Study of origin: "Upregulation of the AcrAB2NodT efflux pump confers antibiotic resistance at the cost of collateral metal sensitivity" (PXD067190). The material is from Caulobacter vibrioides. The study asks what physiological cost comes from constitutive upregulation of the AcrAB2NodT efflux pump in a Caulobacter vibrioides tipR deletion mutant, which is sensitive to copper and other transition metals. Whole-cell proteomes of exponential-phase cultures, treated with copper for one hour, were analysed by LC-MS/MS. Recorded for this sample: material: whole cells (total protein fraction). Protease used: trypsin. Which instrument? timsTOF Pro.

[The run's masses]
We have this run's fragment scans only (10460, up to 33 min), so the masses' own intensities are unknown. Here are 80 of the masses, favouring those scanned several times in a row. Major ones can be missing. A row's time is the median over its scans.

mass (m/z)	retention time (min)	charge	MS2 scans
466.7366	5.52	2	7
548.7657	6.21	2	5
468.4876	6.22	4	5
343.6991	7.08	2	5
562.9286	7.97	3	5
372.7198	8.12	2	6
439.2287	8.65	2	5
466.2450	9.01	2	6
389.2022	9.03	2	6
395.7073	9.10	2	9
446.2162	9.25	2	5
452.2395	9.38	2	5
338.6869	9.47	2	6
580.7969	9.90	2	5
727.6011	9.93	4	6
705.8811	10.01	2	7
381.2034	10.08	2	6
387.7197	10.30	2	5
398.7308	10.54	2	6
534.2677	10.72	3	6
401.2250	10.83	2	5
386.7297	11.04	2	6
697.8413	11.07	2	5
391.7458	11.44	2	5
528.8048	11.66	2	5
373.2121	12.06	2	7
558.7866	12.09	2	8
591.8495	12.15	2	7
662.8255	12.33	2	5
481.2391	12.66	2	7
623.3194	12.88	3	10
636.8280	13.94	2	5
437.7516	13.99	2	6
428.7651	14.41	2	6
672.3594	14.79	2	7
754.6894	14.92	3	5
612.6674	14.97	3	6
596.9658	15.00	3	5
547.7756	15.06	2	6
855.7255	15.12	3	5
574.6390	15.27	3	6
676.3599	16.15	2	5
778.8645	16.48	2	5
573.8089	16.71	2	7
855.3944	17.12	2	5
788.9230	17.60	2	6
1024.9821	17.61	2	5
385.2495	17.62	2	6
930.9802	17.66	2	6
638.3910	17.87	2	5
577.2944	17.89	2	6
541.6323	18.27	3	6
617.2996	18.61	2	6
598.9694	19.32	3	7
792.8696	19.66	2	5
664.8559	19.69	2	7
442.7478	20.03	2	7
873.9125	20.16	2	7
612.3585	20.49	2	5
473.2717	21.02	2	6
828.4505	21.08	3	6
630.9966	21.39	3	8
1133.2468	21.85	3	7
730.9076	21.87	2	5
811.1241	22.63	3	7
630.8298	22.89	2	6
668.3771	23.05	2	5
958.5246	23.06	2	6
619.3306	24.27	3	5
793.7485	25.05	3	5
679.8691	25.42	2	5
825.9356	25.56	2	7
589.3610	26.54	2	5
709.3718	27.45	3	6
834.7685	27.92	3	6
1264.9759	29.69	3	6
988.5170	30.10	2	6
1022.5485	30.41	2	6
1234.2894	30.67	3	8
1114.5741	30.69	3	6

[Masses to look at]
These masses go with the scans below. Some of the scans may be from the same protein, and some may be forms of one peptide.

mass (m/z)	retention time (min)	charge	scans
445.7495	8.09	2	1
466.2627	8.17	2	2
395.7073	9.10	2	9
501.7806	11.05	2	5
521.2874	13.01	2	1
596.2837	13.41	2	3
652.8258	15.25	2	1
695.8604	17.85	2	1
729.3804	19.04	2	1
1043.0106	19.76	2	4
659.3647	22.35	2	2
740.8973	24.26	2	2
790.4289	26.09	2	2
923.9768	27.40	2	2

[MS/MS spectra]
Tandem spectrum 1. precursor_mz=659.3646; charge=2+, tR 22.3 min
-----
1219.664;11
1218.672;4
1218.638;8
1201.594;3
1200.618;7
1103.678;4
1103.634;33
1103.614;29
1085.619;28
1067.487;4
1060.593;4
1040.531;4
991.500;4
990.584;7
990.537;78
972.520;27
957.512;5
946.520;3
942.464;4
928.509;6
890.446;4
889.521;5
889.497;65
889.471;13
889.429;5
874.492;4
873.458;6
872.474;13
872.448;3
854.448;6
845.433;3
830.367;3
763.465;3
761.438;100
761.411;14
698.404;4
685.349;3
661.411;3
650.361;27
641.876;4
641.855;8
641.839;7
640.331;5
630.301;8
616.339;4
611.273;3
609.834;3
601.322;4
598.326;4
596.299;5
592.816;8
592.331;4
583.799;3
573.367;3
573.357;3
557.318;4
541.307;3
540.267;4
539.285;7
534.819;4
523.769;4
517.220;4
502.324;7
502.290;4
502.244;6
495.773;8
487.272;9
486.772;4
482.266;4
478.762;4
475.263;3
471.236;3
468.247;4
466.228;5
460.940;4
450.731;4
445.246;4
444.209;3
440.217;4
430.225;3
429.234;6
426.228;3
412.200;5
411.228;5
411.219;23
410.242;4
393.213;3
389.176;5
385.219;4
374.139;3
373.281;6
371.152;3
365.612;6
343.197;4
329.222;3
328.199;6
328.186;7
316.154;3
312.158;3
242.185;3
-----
Proposed peptides:
1) VDLTQTSAELLK | 99%
Protein: HlyD family secretion protein (CC_0808, Q9AA03)
Peak identities:
- y2-H2O, 242.185
- b3, 328.186
- int LTQ, 343.197
- y3, 373.281
- b4-H2O, 411.228
- b4, 429.234
- y8 2+, 445.246
- y9-H2O 2+, 486.772
- y9-NH3 2+, 487.272
- y9 2+, 495.773
- y4, 502.324
- b5-H2O, 539.285
- b5-NH3, 540.267
- y5, 573.357
- y11-NH3 2+, 601.322
- y11 2+, 609.834
- b6-H2O, 640.331
- parent-H2O 2+, 650.361
- y7, 761.438
- y8-NH3, 872.474
- y8, 889.497
- y9-H2O, 972.520
- y9, 990.537
- b10-H2O, 1040.531
- y10-H2O, 1085.619
- y10, 1103.634
- y11, 1218.672

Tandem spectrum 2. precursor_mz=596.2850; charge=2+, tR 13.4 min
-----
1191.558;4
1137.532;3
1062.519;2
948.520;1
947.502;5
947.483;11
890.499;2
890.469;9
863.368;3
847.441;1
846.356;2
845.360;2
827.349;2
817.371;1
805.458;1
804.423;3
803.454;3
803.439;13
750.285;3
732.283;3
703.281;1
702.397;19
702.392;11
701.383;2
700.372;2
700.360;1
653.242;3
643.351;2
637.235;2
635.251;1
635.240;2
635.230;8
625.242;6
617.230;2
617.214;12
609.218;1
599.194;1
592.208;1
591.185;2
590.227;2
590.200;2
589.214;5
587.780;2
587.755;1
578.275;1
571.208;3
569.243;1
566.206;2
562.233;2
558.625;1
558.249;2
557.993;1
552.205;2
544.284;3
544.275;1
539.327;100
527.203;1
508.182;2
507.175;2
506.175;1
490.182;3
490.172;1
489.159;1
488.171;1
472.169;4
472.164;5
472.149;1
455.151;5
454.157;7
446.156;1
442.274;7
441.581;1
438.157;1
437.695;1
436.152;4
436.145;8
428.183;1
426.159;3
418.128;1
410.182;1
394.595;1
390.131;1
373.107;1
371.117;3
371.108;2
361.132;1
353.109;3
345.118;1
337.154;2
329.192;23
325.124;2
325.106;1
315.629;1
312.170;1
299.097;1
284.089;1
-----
Proposed peptides:
1) EDGSTYPIPGR | 99%
Protein: HlyD family secretion protein (CC_0808, Q9AA03)
Peak identities:
- b3-H2O, 284.089
- y3-NH3, 312.170
- y3, 329.192
- int DGST, 361.132
- b4-H2O, 371.117
- y4, 442.274
- b5-H2O, 472.169
- b5, 490.182
- y5, 539.327
- parent-NH3 2+, 587.780
- a6, 625.242
- b6-H2O, 635.230
- b6, 653.242
- y6, 702.392
- b7-H2O, 732.283
- b7, 750.285
- y7, 803.439
- b8-H2O, 845.360
- b8, 863.368
- y8, 890.469
- y9, 947.502
- y10, 1062.519
- parent, 1191.558

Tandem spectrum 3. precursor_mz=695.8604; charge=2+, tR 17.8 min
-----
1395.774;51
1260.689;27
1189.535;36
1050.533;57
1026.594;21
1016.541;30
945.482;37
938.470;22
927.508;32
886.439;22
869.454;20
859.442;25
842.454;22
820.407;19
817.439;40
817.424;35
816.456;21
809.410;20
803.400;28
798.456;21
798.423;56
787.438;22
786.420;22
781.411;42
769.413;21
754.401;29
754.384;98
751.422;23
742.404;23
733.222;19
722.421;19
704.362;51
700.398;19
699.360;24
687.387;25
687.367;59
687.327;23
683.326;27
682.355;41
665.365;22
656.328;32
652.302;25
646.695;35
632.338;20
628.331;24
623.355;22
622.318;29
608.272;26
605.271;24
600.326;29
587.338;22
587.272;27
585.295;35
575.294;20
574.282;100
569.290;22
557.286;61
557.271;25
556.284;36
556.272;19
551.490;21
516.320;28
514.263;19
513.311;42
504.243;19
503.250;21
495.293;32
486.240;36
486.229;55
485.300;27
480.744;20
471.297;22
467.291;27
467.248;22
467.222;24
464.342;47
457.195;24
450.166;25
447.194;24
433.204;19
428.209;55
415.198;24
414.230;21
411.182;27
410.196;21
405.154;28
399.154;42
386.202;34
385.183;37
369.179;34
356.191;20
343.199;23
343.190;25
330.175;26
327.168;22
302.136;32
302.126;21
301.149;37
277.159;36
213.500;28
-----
Proposed peptides:
1) SSVTAGALVTANQAT | 99%
Protein: HlyD family secretion protein (CC_0808, Q9AA03)
Peak identities:
- y3-H2O, 301.149
- y3-NH3, 302.136
- int ANQA, 385.183
- int VTAN, 386.202
- y4-H2O, 415.198
- b5-H2O, 428.209
- y4, 433.204
- y5-H2O, 486.229
- b6, 503.250
- y5, 504.243
- b7-H2O, 556.272
- b7, 574.282
- y6-H2O, 587.272
- y7-NH3, 687.327
- b8, 687.367
- y7, 704.362
- b9, 786.420
- y8, 817.439
- y10-H2O, 927.508
- y10, 945.482
- y11, 1016.541

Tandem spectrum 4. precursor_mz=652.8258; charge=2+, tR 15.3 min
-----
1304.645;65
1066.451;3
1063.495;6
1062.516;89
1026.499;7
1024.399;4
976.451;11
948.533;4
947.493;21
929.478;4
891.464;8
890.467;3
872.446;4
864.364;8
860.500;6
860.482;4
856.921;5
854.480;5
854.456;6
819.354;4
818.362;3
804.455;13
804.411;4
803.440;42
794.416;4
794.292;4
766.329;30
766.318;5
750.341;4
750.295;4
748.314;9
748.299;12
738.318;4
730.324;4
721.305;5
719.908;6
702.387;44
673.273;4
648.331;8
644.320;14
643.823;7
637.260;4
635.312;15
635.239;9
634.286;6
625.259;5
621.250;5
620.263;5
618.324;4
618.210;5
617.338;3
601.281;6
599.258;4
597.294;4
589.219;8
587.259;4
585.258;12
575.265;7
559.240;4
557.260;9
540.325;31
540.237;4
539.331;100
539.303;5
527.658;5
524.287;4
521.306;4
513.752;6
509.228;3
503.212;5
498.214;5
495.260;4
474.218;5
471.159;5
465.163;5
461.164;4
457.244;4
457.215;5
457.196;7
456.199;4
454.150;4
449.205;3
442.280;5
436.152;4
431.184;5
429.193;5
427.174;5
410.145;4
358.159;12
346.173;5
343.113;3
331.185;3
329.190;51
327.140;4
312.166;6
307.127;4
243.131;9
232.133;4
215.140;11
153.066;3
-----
Against scan 2, the neutral mass is about 113.08 Da heavier. Recurring here: that scan's y3, y4, y5, y6, y7, y8, y9 and y10. Shifted by that mass: scan 2's b6 to 766.329 (b7 here), b8 to 976.451 (b9 here).
Proposed peptides:
1) LEDGSTYPIPGR | 99%
Protein: HlyD family secretion protein (CC_0808, Q9AA03)
Peak identities:
- a2, 215.140
- b2, 243.131
- y3-NH3, 312.166
- y3, 329.190
- b3, 358.159
- y4, 442.280
- y5, 539.331
- b6-H2O, 585.258
- parent-H2O 2+, 643.823
- parent-NH3 2+, 644.320
- y6, 702.387
- b7-H2O, 748.314
- b7, 766.329
- y7, 803.440
- y8-H2O, 872.446
- y8, 890.467
- y9-H2O, 929.478
- y9, 947.493
- b9, 976.451
- y10, 1062.516
- parent, 1304.645

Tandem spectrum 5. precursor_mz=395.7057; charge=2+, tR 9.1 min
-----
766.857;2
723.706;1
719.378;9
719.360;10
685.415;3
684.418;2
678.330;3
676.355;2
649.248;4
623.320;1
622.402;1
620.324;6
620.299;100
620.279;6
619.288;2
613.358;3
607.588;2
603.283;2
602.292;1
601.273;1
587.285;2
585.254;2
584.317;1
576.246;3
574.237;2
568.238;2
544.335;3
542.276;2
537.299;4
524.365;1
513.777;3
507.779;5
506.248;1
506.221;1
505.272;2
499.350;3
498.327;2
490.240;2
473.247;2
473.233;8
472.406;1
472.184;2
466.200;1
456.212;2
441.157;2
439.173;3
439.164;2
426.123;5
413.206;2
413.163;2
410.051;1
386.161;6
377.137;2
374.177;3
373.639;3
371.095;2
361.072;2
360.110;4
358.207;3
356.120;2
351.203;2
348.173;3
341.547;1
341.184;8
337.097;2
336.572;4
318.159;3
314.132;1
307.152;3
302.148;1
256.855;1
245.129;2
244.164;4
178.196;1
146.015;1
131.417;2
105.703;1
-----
Proposed peptides:
1) AVFDNPK | 99%
Protein: HlyD family secretion protein (CC_0808, Q9AA03)
Peak identities:
- y2, 244.164
- y3-NH3, 341.184
- y3, 358.207
- y4-NH3, 456.212
- y4, 473.233
- y5-H2O, 602.292
- y5, 620.299
- y6, 719.360

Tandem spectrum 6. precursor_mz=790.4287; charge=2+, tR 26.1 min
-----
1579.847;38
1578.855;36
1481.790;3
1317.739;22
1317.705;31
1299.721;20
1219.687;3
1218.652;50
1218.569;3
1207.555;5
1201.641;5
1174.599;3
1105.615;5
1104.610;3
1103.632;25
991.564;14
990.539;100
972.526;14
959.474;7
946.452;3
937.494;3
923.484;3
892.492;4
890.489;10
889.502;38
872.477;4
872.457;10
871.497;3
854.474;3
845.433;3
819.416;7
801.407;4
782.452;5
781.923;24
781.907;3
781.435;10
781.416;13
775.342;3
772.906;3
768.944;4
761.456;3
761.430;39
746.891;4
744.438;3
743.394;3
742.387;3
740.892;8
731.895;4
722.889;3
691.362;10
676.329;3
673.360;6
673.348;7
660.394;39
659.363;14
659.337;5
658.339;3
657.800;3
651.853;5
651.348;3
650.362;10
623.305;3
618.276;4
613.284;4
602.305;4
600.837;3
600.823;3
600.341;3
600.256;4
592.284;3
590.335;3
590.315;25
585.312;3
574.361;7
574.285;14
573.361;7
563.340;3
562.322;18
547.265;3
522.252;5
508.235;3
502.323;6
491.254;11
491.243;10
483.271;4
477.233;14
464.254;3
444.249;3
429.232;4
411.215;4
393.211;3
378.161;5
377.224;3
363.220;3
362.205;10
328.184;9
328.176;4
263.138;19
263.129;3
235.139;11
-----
Relative to scan 1, the neutral mass is about 262.13 Da heavier. Shared peaks include scan 1's y4, y5, y7, y8, y9, y10 and y11. Moved by the same mass, divided by the ion's charge: scan 1's b3 to 590.315 (b5 here), b4 to 691.362 (b6 here), y11 2+ to 740.892 (y13 2+ here).
Proposed peptides:
1) VYVDLTQTSAELLK | 99%
Protein: HlyD family secretion protein (CC_0808, Q9AA03)
Peak identities:
- b2, 263.138
- int VDL, 328.184
- b3, 362.205
- int YVD, 378.161
- int VDLT, 429.232
- b4, 477.233
- y4, 502.323
- a5, 562.322
- y5, 573.361
- b5, 590.315
- y11-H2O 2+, 600.823
- y12-H2O 2+, 650.362
- y12 2+, 659.363
- y6, 660.394
- b6-H2O, 673.360
- b6, 691.362
- y13-H2O 2+, 731.895
- y13 2+, 740.892
- y7, 761.430
- parent-H2O 2+, 781.435
- parent-NH3 2+, 781.923
- b7-H2O, 801.407
- b7, 819.416
- y8-H2O, 871.497
- y8-NH3, 872.477
- y8, 889.502
- y9-H2O, 972.526
- y9, 990.539
- y10, 1103.632
- y11-NH3, 1201.641
- y11, 1218.652
- y12-H2O, 1299.721
- y12, 1317.739
- parent, 1579.847

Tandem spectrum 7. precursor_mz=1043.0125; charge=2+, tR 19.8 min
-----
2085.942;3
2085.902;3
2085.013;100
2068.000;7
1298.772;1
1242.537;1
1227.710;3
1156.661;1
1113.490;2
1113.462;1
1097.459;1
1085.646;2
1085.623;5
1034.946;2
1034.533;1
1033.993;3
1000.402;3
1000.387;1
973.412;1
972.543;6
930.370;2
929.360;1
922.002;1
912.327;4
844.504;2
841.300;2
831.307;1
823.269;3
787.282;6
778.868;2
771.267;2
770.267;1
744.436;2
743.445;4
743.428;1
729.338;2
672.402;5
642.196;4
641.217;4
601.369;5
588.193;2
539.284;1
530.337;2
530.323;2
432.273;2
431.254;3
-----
Proposed peptides:
1) QDNDDAQAAALQTAAAVGVQK | 99%
Protein: HlyD family secretion protein (CC_0808, Q9AA03)
Peak identities:
- y4, 431.254
- y5, 530.323
- b5, 588.193
- y6, 601.369
- b6-H2O, 641.217
- b6-NH3, 642.196
- y7, 672.402
- y8, 743.445
- b7-NH3, 770.267
- b7, 787.282
- b8-NH3, 841.300
- y9, 844.504
- b9-NH3, 912.327
- b9, 929.360
- y10, 972.543
- b10, 1000.402
- parent-H2O 2+, 1033.993
- y11, 1085.623
- b11, 1113.490
- y12, 1156.661
- y13, 1227.710
- parent, 2085.013

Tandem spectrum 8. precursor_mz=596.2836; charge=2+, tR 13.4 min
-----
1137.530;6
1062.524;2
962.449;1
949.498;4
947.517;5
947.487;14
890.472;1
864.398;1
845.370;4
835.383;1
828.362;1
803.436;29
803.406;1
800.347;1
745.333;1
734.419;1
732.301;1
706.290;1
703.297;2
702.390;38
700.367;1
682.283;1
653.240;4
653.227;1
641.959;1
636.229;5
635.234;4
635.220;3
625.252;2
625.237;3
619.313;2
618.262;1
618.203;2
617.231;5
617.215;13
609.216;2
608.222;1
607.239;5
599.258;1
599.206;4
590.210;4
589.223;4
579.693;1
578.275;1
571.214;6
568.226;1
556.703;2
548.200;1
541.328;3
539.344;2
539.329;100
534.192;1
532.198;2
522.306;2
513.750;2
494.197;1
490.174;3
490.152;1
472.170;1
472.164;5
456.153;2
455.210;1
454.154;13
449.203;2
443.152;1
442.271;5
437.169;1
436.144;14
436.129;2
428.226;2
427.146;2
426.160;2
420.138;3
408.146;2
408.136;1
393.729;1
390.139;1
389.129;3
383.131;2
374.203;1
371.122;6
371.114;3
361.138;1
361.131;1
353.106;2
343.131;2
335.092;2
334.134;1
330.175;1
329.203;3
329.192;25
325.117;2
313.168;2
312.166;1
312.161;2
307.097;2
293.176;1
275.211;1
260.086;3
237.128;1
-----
The same precursor as scan 2 and at about the same time. The peaks in common include that scan's y3, y4, y5, y6, y7, y8, y9 and y10.
Proposed peptides:
1) EDGSTYPIPGR | 99%
Protein: HlyD family secretion protein (CC_0808, Q9AA03)
Peak identities:
- int DGS, 260.086
- y3-NH3, 312.166
- y3, 329.192
- b4-H2O, 371.122
- int YPI, 374.203
- b4, 389.129
- y4, 442.271
- int STYP, 449.203
- b5-H2O, 472.170
- b5, 490.174
- y5-NH3, 522.306
- y5, 539.329
- b6-H2O, 635.234
- b6, 653.240
- y6, 702.390
- y7, 803.436
- b8-H2O, 845.370
- y8, 890.472
- y9, 947.487
- y10, 1062.524

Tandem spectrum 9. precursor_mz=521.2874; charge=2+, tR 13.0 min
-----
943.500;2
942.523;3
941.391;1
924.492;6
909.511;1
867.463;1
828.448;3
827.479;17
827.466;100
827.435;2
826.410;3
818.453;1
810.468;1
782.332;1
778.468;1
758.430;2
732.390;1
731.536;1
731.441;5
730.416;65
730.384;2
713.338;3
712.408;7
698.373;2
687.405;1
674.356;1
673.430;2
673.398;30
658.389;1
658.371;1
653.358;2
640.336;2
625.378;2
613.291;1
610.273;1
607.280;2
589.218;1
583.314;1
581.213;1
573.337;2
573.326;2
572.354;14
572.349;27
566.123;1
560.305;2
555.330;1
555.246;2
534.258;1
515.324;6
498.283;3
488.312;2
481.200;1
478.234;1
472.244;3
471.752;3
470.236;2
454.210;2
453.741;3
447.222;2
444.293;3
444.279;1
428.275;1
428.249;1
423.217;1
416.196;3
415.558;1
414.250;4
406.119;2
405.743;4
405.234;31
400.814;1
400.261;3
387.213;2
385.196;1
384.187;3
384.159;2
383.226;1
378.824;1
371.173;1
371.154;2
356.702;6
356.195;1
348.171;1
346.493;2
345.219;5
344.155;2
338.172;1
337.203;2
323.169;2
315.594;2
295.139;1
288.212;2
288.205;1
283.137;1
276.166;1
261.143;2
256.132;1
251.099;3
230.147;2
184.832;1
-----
Proposed peptides:
1) VDPGTGAVGLR | 99%
Protein: HlyD family secretion protein (CC_0808, Q9AA03)
Peak identities:
- y2, 288.205
- y7 2+, 337.203
- y3, 345.219
- int DPGT, 371.154
- int PGTGA, 384.187
- y9-H2O 2+, 405.234
- y4, 444.293
- y10 2+, 471.752
- y5, 515.324
- y6-NH3, 555.330
- y6, 572.349
- y7, 673.398
- y8-H2O, 712.408
- y8, 730.416
- y9, 827.479
- b10, 867.463
- y10-H2O, 924.492

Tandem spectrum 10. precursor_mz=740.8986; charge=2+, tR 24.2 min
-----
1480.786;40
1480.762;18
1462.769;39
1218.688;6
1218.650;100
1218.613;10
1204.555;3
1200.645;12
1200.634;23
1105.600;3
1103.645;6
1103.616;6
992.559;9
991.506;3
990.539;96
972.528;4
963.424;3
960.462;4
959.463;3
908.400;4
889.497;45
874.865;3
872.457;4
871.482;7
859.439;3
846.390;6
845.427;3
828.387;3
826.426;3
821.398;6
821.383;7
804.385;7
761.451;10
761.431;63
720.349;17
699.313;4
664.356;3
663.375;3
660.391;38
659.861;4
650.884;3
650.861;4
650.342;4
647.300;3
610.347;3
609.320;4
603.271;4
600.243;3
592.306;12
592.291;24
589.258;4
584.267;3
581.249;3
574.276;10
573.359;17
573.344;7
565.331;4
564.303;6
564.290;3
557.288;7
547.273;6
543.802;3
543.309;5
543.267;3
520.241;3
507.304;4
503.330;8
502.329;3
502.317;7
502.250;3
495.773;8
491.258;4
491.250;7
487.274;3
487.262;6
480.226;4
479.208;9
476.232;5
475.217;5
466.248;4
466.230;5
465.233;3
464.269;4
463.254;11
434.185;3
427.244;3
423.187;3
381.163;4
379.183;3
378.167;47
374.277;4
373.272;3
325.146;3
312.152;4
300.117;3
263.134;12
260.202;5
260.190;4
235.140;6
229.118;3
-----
Compared with scan 6, this peptide measures about 99.06 Da lighter. Recurring here: that scan's y4, y5, y6, y7, y8, y9, y10 and y11. Moved by the same mass: that scan's b4 to 378.167 (b3 here), b5 to 491.250 (b4 here), b6 to 592.291 (b5 here), b7 to 720.349 (b6 here).
Proposed peptides:
1) YVDLTQTSAELLK | 99%
Protein: HlyD family secretion protein (CC_0808, Q9AA03)
Peak identities:
- int DL, 229.118
- a2, 235.140
- y2, 260.202
- b2, 263.134
- y3, 373.272
- b3, 378.167
- a4, 463.254
- y9-NH3 2+, 487.262
- b4, 491.250
- y9 2+, 495.773
- y4, 502.329
- y10-H2O 2+, 543.309
- y10-NH3 2+, 543.802
- a5, 564.303
- y5, 573.359
- b5-H2O, 574.276
- b5, 592.291
- y12-NH3 2+, 650.861
- y6, 660.391
- b6, 720.349
- y7, 761.431
- b7-NH3, 804.385
- b7, 821.398
- y8-H2O, 871.482
- y8-NH3, 872.457
- y8, 889.497
- y9-H2O, 972.528
- y9, 990.539
- y10, 1103.616
- y11-H2O, 1200.645
- b11-NH3, 1204.555
- y11, 1218.650
- parent, 1480.786

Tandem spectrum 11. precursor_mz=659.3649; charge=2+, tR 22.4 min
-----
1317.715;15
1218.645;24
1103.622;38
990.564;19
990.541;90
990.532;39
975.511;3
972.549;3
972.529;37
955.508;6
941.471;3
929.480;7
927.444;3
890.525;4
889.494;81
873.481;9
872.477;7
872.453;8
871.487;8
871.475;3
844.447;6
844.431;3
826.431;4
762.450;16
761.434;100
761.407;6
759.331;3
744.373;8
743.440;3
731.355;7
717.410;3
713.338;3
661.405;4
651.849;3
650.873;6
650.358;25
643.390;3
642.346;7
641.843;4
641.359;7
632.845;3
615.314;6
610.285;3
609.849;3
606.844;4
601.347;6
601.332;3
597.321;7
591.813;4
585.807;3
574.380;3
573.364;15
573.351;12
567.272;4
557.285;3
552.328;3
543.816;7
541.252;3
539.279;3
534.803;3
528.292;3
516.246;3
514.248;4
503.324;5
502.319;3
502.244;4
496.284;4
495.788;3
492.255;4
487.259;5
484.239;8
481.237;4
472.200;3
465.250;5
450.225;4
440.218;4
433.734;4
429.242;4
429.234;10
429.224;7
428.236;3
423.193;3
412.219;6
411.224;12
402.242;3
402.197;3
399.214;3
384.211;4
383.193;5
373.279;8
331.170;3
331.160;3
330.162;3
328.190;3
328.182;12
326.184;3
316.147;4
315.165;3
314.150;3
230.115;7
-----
The same precursor as scan 1 and at about the same time. Shared peaks include that scan's y3, y4, y5, y7, y8, y9, y10 and y11.
Proposed peptides:
1) VDLTQTSAELLK | 99%
Protein: HlyD family secretion protein (CC_0808, Q9AA03)
Peak identities:
- b3, 328.190
- int DLT, 330.162
- int TQT, 331.160
- y3, 373.279
- b4-H2O, 411.224
- b4, 429.234
- y9-NH3 2+, 487.259
- y4, 502.319
- b5-H2O, 539.279
- y10-NH3 2+, 543.816
- y10 2+, 552.328
- b5, 557.285
- y5, 573.364
- parent-H2O 2+, 650.358
- y7-H2O, 743.440
- y7, 761.434
- y8-H2O, 871.487
- y8-NH3, 872.477
- y8, 889.494
- b9-H2O, 927.444
- y9-H2O, 972.529
- y9, 990.541
- y10, 1103.622
- y11, 1218.645
- parent, 1317.715

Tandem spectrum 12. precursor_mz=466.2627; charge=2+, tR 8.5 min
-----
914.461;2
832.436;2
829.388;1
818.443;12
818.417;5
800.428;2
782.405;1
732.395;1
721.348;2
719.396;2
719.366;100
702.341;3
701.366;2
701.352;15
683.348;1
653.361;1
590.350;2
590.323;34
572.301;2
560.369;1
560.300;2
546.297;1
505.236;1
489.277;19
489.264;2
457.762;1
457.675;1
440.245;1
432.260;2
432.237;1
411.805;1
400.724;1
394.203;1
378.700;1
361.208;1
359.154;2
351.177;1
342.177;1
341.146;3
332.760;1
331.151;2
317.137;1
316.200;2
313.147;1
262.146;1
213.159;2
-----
Proposed peptides:
1) LVETGAVSR | 99%
Protein: HlyD family secretion protein (CC_0808, Q9AA03)
Peak identities:
- b2, 213.159
- y2, 262.146
- y7-H2O 2+, 351.177
- int ETGA, 359.154
- y4, 432.260
- y5, 489.277
- y6, 590.323
- y7-H2O, 701.352
- y7-NH3, 702.341
- y7, 719.366
- y8-H2O, 800.428
- y8, 818.443

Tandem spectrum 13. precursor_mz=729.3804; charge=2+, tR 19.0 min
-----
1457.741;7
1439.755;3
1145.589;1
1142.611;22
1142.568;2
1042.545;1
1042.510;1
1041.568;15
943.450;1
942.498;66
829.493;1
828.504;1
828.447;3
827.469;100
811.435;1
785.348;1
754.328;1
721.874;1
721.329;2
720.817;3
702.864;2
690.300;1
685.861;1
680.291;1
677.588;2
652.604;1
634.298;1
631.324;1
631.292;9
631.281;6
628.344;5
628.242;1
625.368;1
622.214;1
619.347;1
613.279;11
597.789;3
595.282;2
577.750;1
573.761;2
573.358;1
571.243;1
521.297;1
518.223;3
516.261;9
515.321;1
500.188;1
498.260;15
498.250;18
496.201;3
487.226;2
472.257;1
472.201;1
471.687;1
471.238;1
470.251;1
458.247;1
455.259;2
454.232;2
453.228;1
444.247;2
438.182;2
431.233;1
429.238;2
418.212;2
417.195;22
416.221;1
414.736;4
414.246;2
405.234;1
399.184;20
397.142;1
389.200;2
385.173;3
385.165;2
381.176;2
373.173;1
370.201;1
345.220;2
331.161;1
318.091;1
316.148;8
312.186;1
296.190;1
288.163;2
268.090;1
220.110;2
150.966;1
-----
Against scan 9, the neutral mass is about 416.19 Da heavier. Shared peaks include scan 9's y3, y5 and y9.
Proposed peptides:
1) SDITVDPGTGAVGLR | 99%
Protein: HlyD family secretion protein (CC_0808, Q9AA03)
Peak identities:
- b3, 316.148
- y3, 345.220
- a4, 389.200
- b4-H2O, 399.184
- y9-H2O 2+, 405.234
- y9 2+, 414.246
- b4, 417.195
- b5-H2O, 498.260
- y5, 515.321
- b5, 516.261
- y11 2+, 521.297
- b6-H2O, 613.279
- y13-H2O 2+, 619.347
- y13 2+, 628.344
- b6, 631.292
- y14 2+, 685.861
- b8, 785.348
- y9, 827.469
- y10, 942.498
- b10, 943.450
- y11, 1041.568
- y12, 1142.611

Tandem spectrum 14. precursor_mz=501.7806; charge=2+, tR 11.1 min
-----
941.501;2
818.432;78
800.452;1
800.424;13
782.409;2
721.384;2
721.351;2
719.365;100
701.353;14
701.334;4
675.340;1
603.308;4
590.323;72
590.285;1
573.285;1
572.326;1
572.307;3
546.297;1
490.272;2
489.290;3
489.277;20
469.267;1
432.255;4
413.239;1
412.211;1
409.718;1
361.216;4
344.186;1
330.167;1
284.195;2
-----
Against scan 12, the neutral mass is about 71.04 Da heavier. Shared peaks include scan 12's y4, y5, y6, y7 and y8. Moved by the same mass: that scan's b2 to 284.195 (b3 here).
Proposed peptides:
1) ALVETGAVSR | 99%
Protein: HlyD family secretion protein (CC_0808, Q9AA03)
Peak identities:
- b3, 284.195
- int VET, 330.167
- y3-NH3, 344.186
- y3, 361.216
- y8 2+, 409.718
- b4, 413.239
- y4, 432.255
- y5, 489.277
- y6-H2O, 572.307
- y6, 590.323
- y7-H2O, 701.353
- y7, 719.365
- y8-H2O, 800.424
- y8, 818.432

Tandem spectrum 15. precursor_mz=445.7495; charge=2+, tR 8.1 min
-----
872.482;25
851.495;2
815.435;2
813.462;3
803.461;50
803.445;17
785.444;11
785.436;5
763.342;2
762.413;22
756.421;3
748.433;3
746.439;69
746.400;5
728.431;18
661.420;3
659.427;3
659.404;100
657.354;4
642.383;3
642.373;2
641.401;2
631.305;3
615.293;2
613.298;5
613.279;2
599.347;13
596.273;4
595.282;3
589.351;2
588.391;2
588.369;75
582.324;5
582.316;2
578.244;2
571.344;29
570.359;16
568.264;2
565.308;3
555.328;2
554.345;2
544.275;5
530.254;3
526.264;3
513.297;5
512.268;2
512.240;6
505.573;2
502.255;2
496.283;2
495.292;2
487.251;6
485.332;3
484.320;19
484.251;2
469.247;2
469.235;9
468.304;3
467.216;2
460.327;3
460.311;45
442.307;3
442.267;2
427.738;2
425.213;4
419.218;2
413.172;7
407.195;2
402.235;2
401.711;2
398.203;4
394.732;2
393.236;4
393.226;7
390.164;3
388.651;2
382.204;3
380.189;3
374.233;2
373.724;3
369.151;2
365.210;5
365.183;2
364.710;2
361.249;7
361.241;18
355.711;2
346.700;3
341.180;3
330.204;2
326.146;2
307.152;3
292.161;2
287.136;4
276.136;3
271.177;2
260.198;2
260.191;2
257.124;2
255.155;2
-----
Proposed peptides:
1) SGSAQVTLK | 99%
Protein: HlyD family secretion protein (CC_0808, Q9AA03)
Peak identities:
- y2, 260.198
- int SAQ, 287.136
- y6 2+, 330.204
- y3, 361.241
- y7-NH3 2+, 365.210
- y7 2+, 373.724
- y8-H2O 2+, 393.226
- y8 2+, 402.235
- b5-H2O, 413.172
- int QVTL, 442.267
- y4-H2O, 442.307
- y4, 460.311
- b6-H2O, 512.240
- b6, 530.254
- y5-H2O, 570.359
- y5-NH3, 571.344
- y5, 588.369
- b7-H2O, 613.298
- b7, 631.305
- y6-H2O, 641.401
- y6-NH3, 642.383
- y6, 659.404
- y7-H2O, 728.431
- y7, 746.439
- y8-H2O, 785.444
- y8, 803.461

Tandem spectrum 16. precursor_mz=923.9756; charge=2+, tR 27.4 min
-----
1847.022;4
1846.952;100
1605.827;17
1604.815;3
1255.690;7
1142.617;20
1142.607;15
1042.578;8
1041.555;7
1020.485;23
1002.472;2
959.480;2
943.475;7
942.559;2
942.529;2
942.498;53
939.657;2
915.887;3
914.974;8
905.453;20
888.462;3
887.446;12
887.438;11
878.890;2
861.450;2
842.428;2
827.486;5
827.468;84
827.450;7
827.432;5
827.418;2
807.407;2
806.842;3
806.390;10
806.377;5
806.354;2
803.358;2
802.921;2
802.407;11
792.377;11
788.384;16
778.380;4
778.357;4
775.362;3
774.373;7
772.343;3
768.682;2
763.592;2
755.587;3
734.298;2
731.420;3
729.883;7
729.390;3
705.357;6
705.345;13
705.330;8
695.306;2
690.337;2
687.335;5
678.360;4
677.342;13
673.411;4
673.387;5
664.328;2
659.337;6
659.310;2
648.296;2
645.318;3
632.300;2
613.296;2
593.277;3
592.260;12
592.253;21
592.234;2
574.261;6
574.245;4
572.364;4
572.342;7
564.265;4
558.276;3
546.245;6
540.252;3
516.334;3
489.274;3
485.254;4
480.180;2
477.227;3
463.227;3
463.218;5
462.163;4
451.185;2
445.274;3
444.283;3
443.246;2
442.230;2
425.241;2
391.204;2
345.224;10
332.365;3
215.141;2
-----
Against scan 13, this peptide measures about 389.19 Da heavier. Shared peaks include that scan's y3, y9, y10, y11 and y12. Moved by the same mass: scan 13's b3 to 705.345 (b6 here), b4 to 806.390 (b7 here), b5 to 905.453 (b8 here), b6 to 1020.485 (b9 here).
Proposed peptides:
1) LEFSDITVDPGTGAVGLR | 99%
Protein: HlyD family secretion protein (CC_0808, Q9AA03)
Peak identities:
- a2, 215.141
- y3, 345.224
- int FSDI, 463.218
- b4, 477.227
- a5, 564.265
- y6, 572.342
- b5-H2O, 574.245
- b5, 592.260
- y7, 673.411
- y14-NH3 2+, 677.342
- b6-H2O, 687.335
- b6, 705.345
- y15 2+, 729.390
- b7-H2O, 788.384
- y16 2+, 802.921
- b7, 806.390
- y9, 827.468
- b8-H2O, 887.446
- b8, 905.453
- parent-H2O 2+, 914.974
- y10, 942.498
- b9-H2O, 1002.472
- b9, 1020.485
- y11, 1041.555
- y12, 1142.617
- y13, 1255.690
- y16, 1604.815
- parent, 1846.952

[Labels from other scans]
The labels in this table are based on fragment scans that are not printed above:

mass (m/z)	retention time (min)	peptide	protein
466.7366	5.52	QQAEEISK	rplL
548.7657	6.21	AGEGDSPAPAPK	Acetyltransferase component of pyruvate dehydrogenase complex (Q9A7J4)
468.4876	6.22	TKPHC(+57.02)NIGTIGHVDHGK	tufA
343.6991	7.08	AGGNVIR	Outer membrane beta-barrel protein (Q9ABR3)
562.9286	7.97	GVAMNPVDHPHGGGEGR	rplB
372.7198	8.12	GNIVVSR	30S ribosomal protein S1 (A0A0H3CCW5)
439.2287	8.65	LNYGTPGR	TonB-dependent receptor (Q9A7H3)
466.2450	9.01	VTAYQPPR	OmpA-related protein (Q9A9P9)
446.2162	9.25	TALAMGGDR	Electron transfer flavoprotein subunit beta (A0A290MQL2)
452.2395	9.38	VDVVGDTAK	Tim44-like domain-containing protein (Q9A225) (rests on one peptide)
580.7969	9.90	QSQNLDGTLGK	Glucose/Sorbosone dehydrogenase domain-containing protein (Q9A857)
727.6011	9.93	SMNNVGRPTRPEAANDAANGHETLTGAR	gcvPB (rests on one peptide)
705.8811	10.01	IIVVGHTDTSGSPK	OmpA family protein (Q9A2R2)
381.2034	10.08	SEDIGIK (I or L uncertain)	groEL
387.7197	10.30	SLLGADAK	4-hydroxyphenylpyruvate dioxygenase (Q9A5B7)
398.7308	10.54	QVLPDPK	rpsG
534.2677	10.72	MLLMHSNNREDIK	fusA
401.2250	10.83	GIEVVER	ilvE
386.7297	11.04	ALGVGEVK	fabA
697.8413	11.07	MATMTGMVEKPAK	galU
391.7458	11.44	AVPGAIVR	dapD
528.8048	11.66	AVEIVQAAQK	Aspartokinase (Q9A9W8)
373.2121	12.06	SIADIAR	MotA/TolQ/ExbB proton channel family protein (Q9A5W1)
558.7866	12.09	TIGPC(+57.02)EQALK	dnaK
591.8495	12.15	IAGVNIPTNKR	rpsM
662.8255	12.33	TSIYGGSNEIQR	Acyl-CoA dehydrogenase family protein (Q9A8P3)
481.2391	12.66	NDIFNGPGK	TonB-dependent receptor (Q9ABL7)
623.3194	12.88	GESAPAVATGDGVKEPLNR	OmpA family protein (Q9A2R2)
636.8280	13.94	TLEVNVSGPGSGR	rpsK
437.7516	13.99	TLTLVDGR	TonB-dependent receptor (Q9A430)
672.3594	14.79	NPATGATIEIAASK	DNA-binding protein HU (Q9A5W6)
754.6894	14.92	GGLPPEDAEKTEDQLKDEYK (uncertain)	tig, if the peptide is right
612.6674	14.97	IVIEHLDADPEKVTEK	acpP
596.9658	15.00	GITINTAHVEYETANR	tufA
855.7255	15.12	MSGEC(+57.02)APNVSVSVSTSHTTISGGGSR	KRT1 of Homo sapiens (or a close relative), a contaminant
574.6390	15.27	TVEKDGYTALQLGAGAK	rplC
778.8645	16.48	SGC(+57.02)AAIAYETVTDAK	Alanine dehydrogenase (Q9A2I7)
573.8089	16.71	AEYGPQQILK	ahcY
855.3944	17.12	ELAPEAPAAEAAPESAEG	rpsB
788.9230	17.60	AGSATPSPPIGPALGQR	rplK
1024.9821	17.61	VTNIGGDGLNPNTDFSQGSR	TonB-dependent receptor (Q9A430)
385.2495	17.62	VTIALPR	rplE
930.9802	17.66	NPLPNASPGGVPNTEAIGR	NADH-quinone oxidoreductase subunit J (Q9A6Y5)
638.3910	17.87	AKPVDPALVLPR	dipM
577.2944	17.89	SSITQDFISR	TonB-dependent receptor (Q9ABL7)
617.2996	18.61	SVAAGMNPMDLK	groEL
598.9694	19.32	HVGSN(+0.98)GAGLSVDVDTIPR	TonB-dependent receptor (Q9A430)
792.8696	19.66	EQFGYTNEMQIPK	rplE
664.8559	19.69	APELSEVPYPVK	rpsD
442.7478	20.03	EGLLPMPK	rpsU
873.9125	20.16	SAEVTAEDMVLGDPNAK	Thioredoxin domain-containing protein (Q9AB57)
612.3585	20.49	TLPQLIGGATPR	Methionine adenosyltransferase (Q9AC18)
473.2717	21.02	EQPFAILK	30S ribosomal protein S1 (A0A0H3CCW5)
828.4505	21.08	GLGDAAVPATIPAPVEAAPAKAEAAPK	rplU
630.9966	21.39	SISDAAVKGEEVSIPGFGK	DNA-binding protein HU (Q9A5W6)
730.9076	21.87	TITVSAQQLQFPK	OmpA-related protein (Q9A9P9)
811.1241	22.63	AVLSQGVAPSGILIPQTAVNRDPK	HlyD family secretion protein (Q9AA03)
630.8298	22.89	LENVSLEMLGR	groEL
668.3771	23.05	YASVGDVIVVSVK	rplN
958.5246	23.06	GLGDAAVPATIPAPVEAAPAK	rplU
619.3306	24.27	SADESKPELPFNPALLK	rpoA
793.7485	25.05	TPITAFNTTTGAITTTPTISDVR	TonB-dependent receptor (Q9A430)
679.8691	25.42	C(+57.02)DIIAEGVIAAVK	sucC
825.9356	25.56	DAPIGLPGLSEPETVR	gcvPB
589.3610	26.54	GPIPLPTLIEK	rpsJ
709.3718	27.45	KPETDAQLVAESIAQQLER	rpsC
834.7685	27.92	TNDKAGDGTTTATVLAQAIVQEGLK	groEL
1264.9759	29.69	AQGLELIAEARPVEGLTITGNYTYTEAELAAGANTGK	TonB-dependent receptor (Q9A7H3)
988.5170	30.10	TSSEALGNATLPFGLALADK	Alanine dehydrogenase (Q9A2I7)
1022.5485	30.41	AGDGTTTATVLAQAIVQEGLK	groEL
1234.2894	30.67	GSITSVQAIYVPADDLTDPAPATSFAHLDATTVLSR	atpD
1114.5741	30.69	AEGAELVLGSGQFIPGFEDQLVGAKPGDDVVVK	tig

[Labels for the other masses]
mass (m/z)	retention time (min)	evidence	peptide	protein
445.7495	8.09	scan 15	SGSAQVTLK	HlyD family secretion protein (Q9AA03)
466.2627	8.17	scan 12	LVETGAVSR	HlyD family secretion protein (Q9AA03)
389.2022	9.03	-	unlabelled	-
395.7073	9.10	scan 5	AVFDNPK	HlyD family secretion protein (Q9AA03)
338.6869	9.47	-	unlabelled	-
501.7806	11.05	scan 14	ALVETGAVSR	HlyD family secretion protein (Q9AA03)
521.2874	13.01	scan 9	VDPGTGAVGLR	HlyD family secretion protein (Q9AA03)
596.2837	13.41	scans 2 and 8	EDGSTYPIPGR	HlyD family secretion protein (Q9AA03)
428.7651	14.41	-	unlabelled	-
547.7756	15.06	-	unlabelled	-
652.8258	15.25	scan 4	LEDGSTYPIPGR	HlyD family secretion protein (Q9AA03)
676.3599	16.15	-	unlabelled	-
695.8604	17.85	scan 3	SSVTAGALVTANQAT	HlyD family secretion protein (Q9AA03)
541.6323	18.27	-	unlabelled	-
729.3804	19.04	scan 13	SDITVDPGTGAVGLR	HlyD family secretion protein (Q9AA03)
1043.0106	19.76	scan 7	QDNDDAQAAALQTAAAVGVQK	HlyD family secretion protein (Q9AA03)
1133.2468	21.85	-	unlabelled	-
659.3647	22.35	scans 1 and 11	VDLTQTSAELLK	HlyD family secretion protein (Q9AA03)
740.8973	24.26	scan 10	YVDLTQTSAELLK	HlyD family secretion protein (Q9AA03)
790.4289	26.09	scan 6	VYVDLTQTSAELLK	HlyD family secretion protein (Q9AA03)
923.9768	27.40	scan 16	LEFSDITVDPGTGAVGLR	HlyD family secretion protein (Q9AA03)

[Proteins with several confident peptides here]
- Scans 1, 2, 3, 4, 5, 6, 7, 8, 9, 10, 11, 12, 13, 14, 15 and 16: 14 peptides of HlyD family secretion protein (CC_0808, Q9AA03). These scans cover residues 133-163, 189-203, 214-227 and 240-285 of its 388 residues.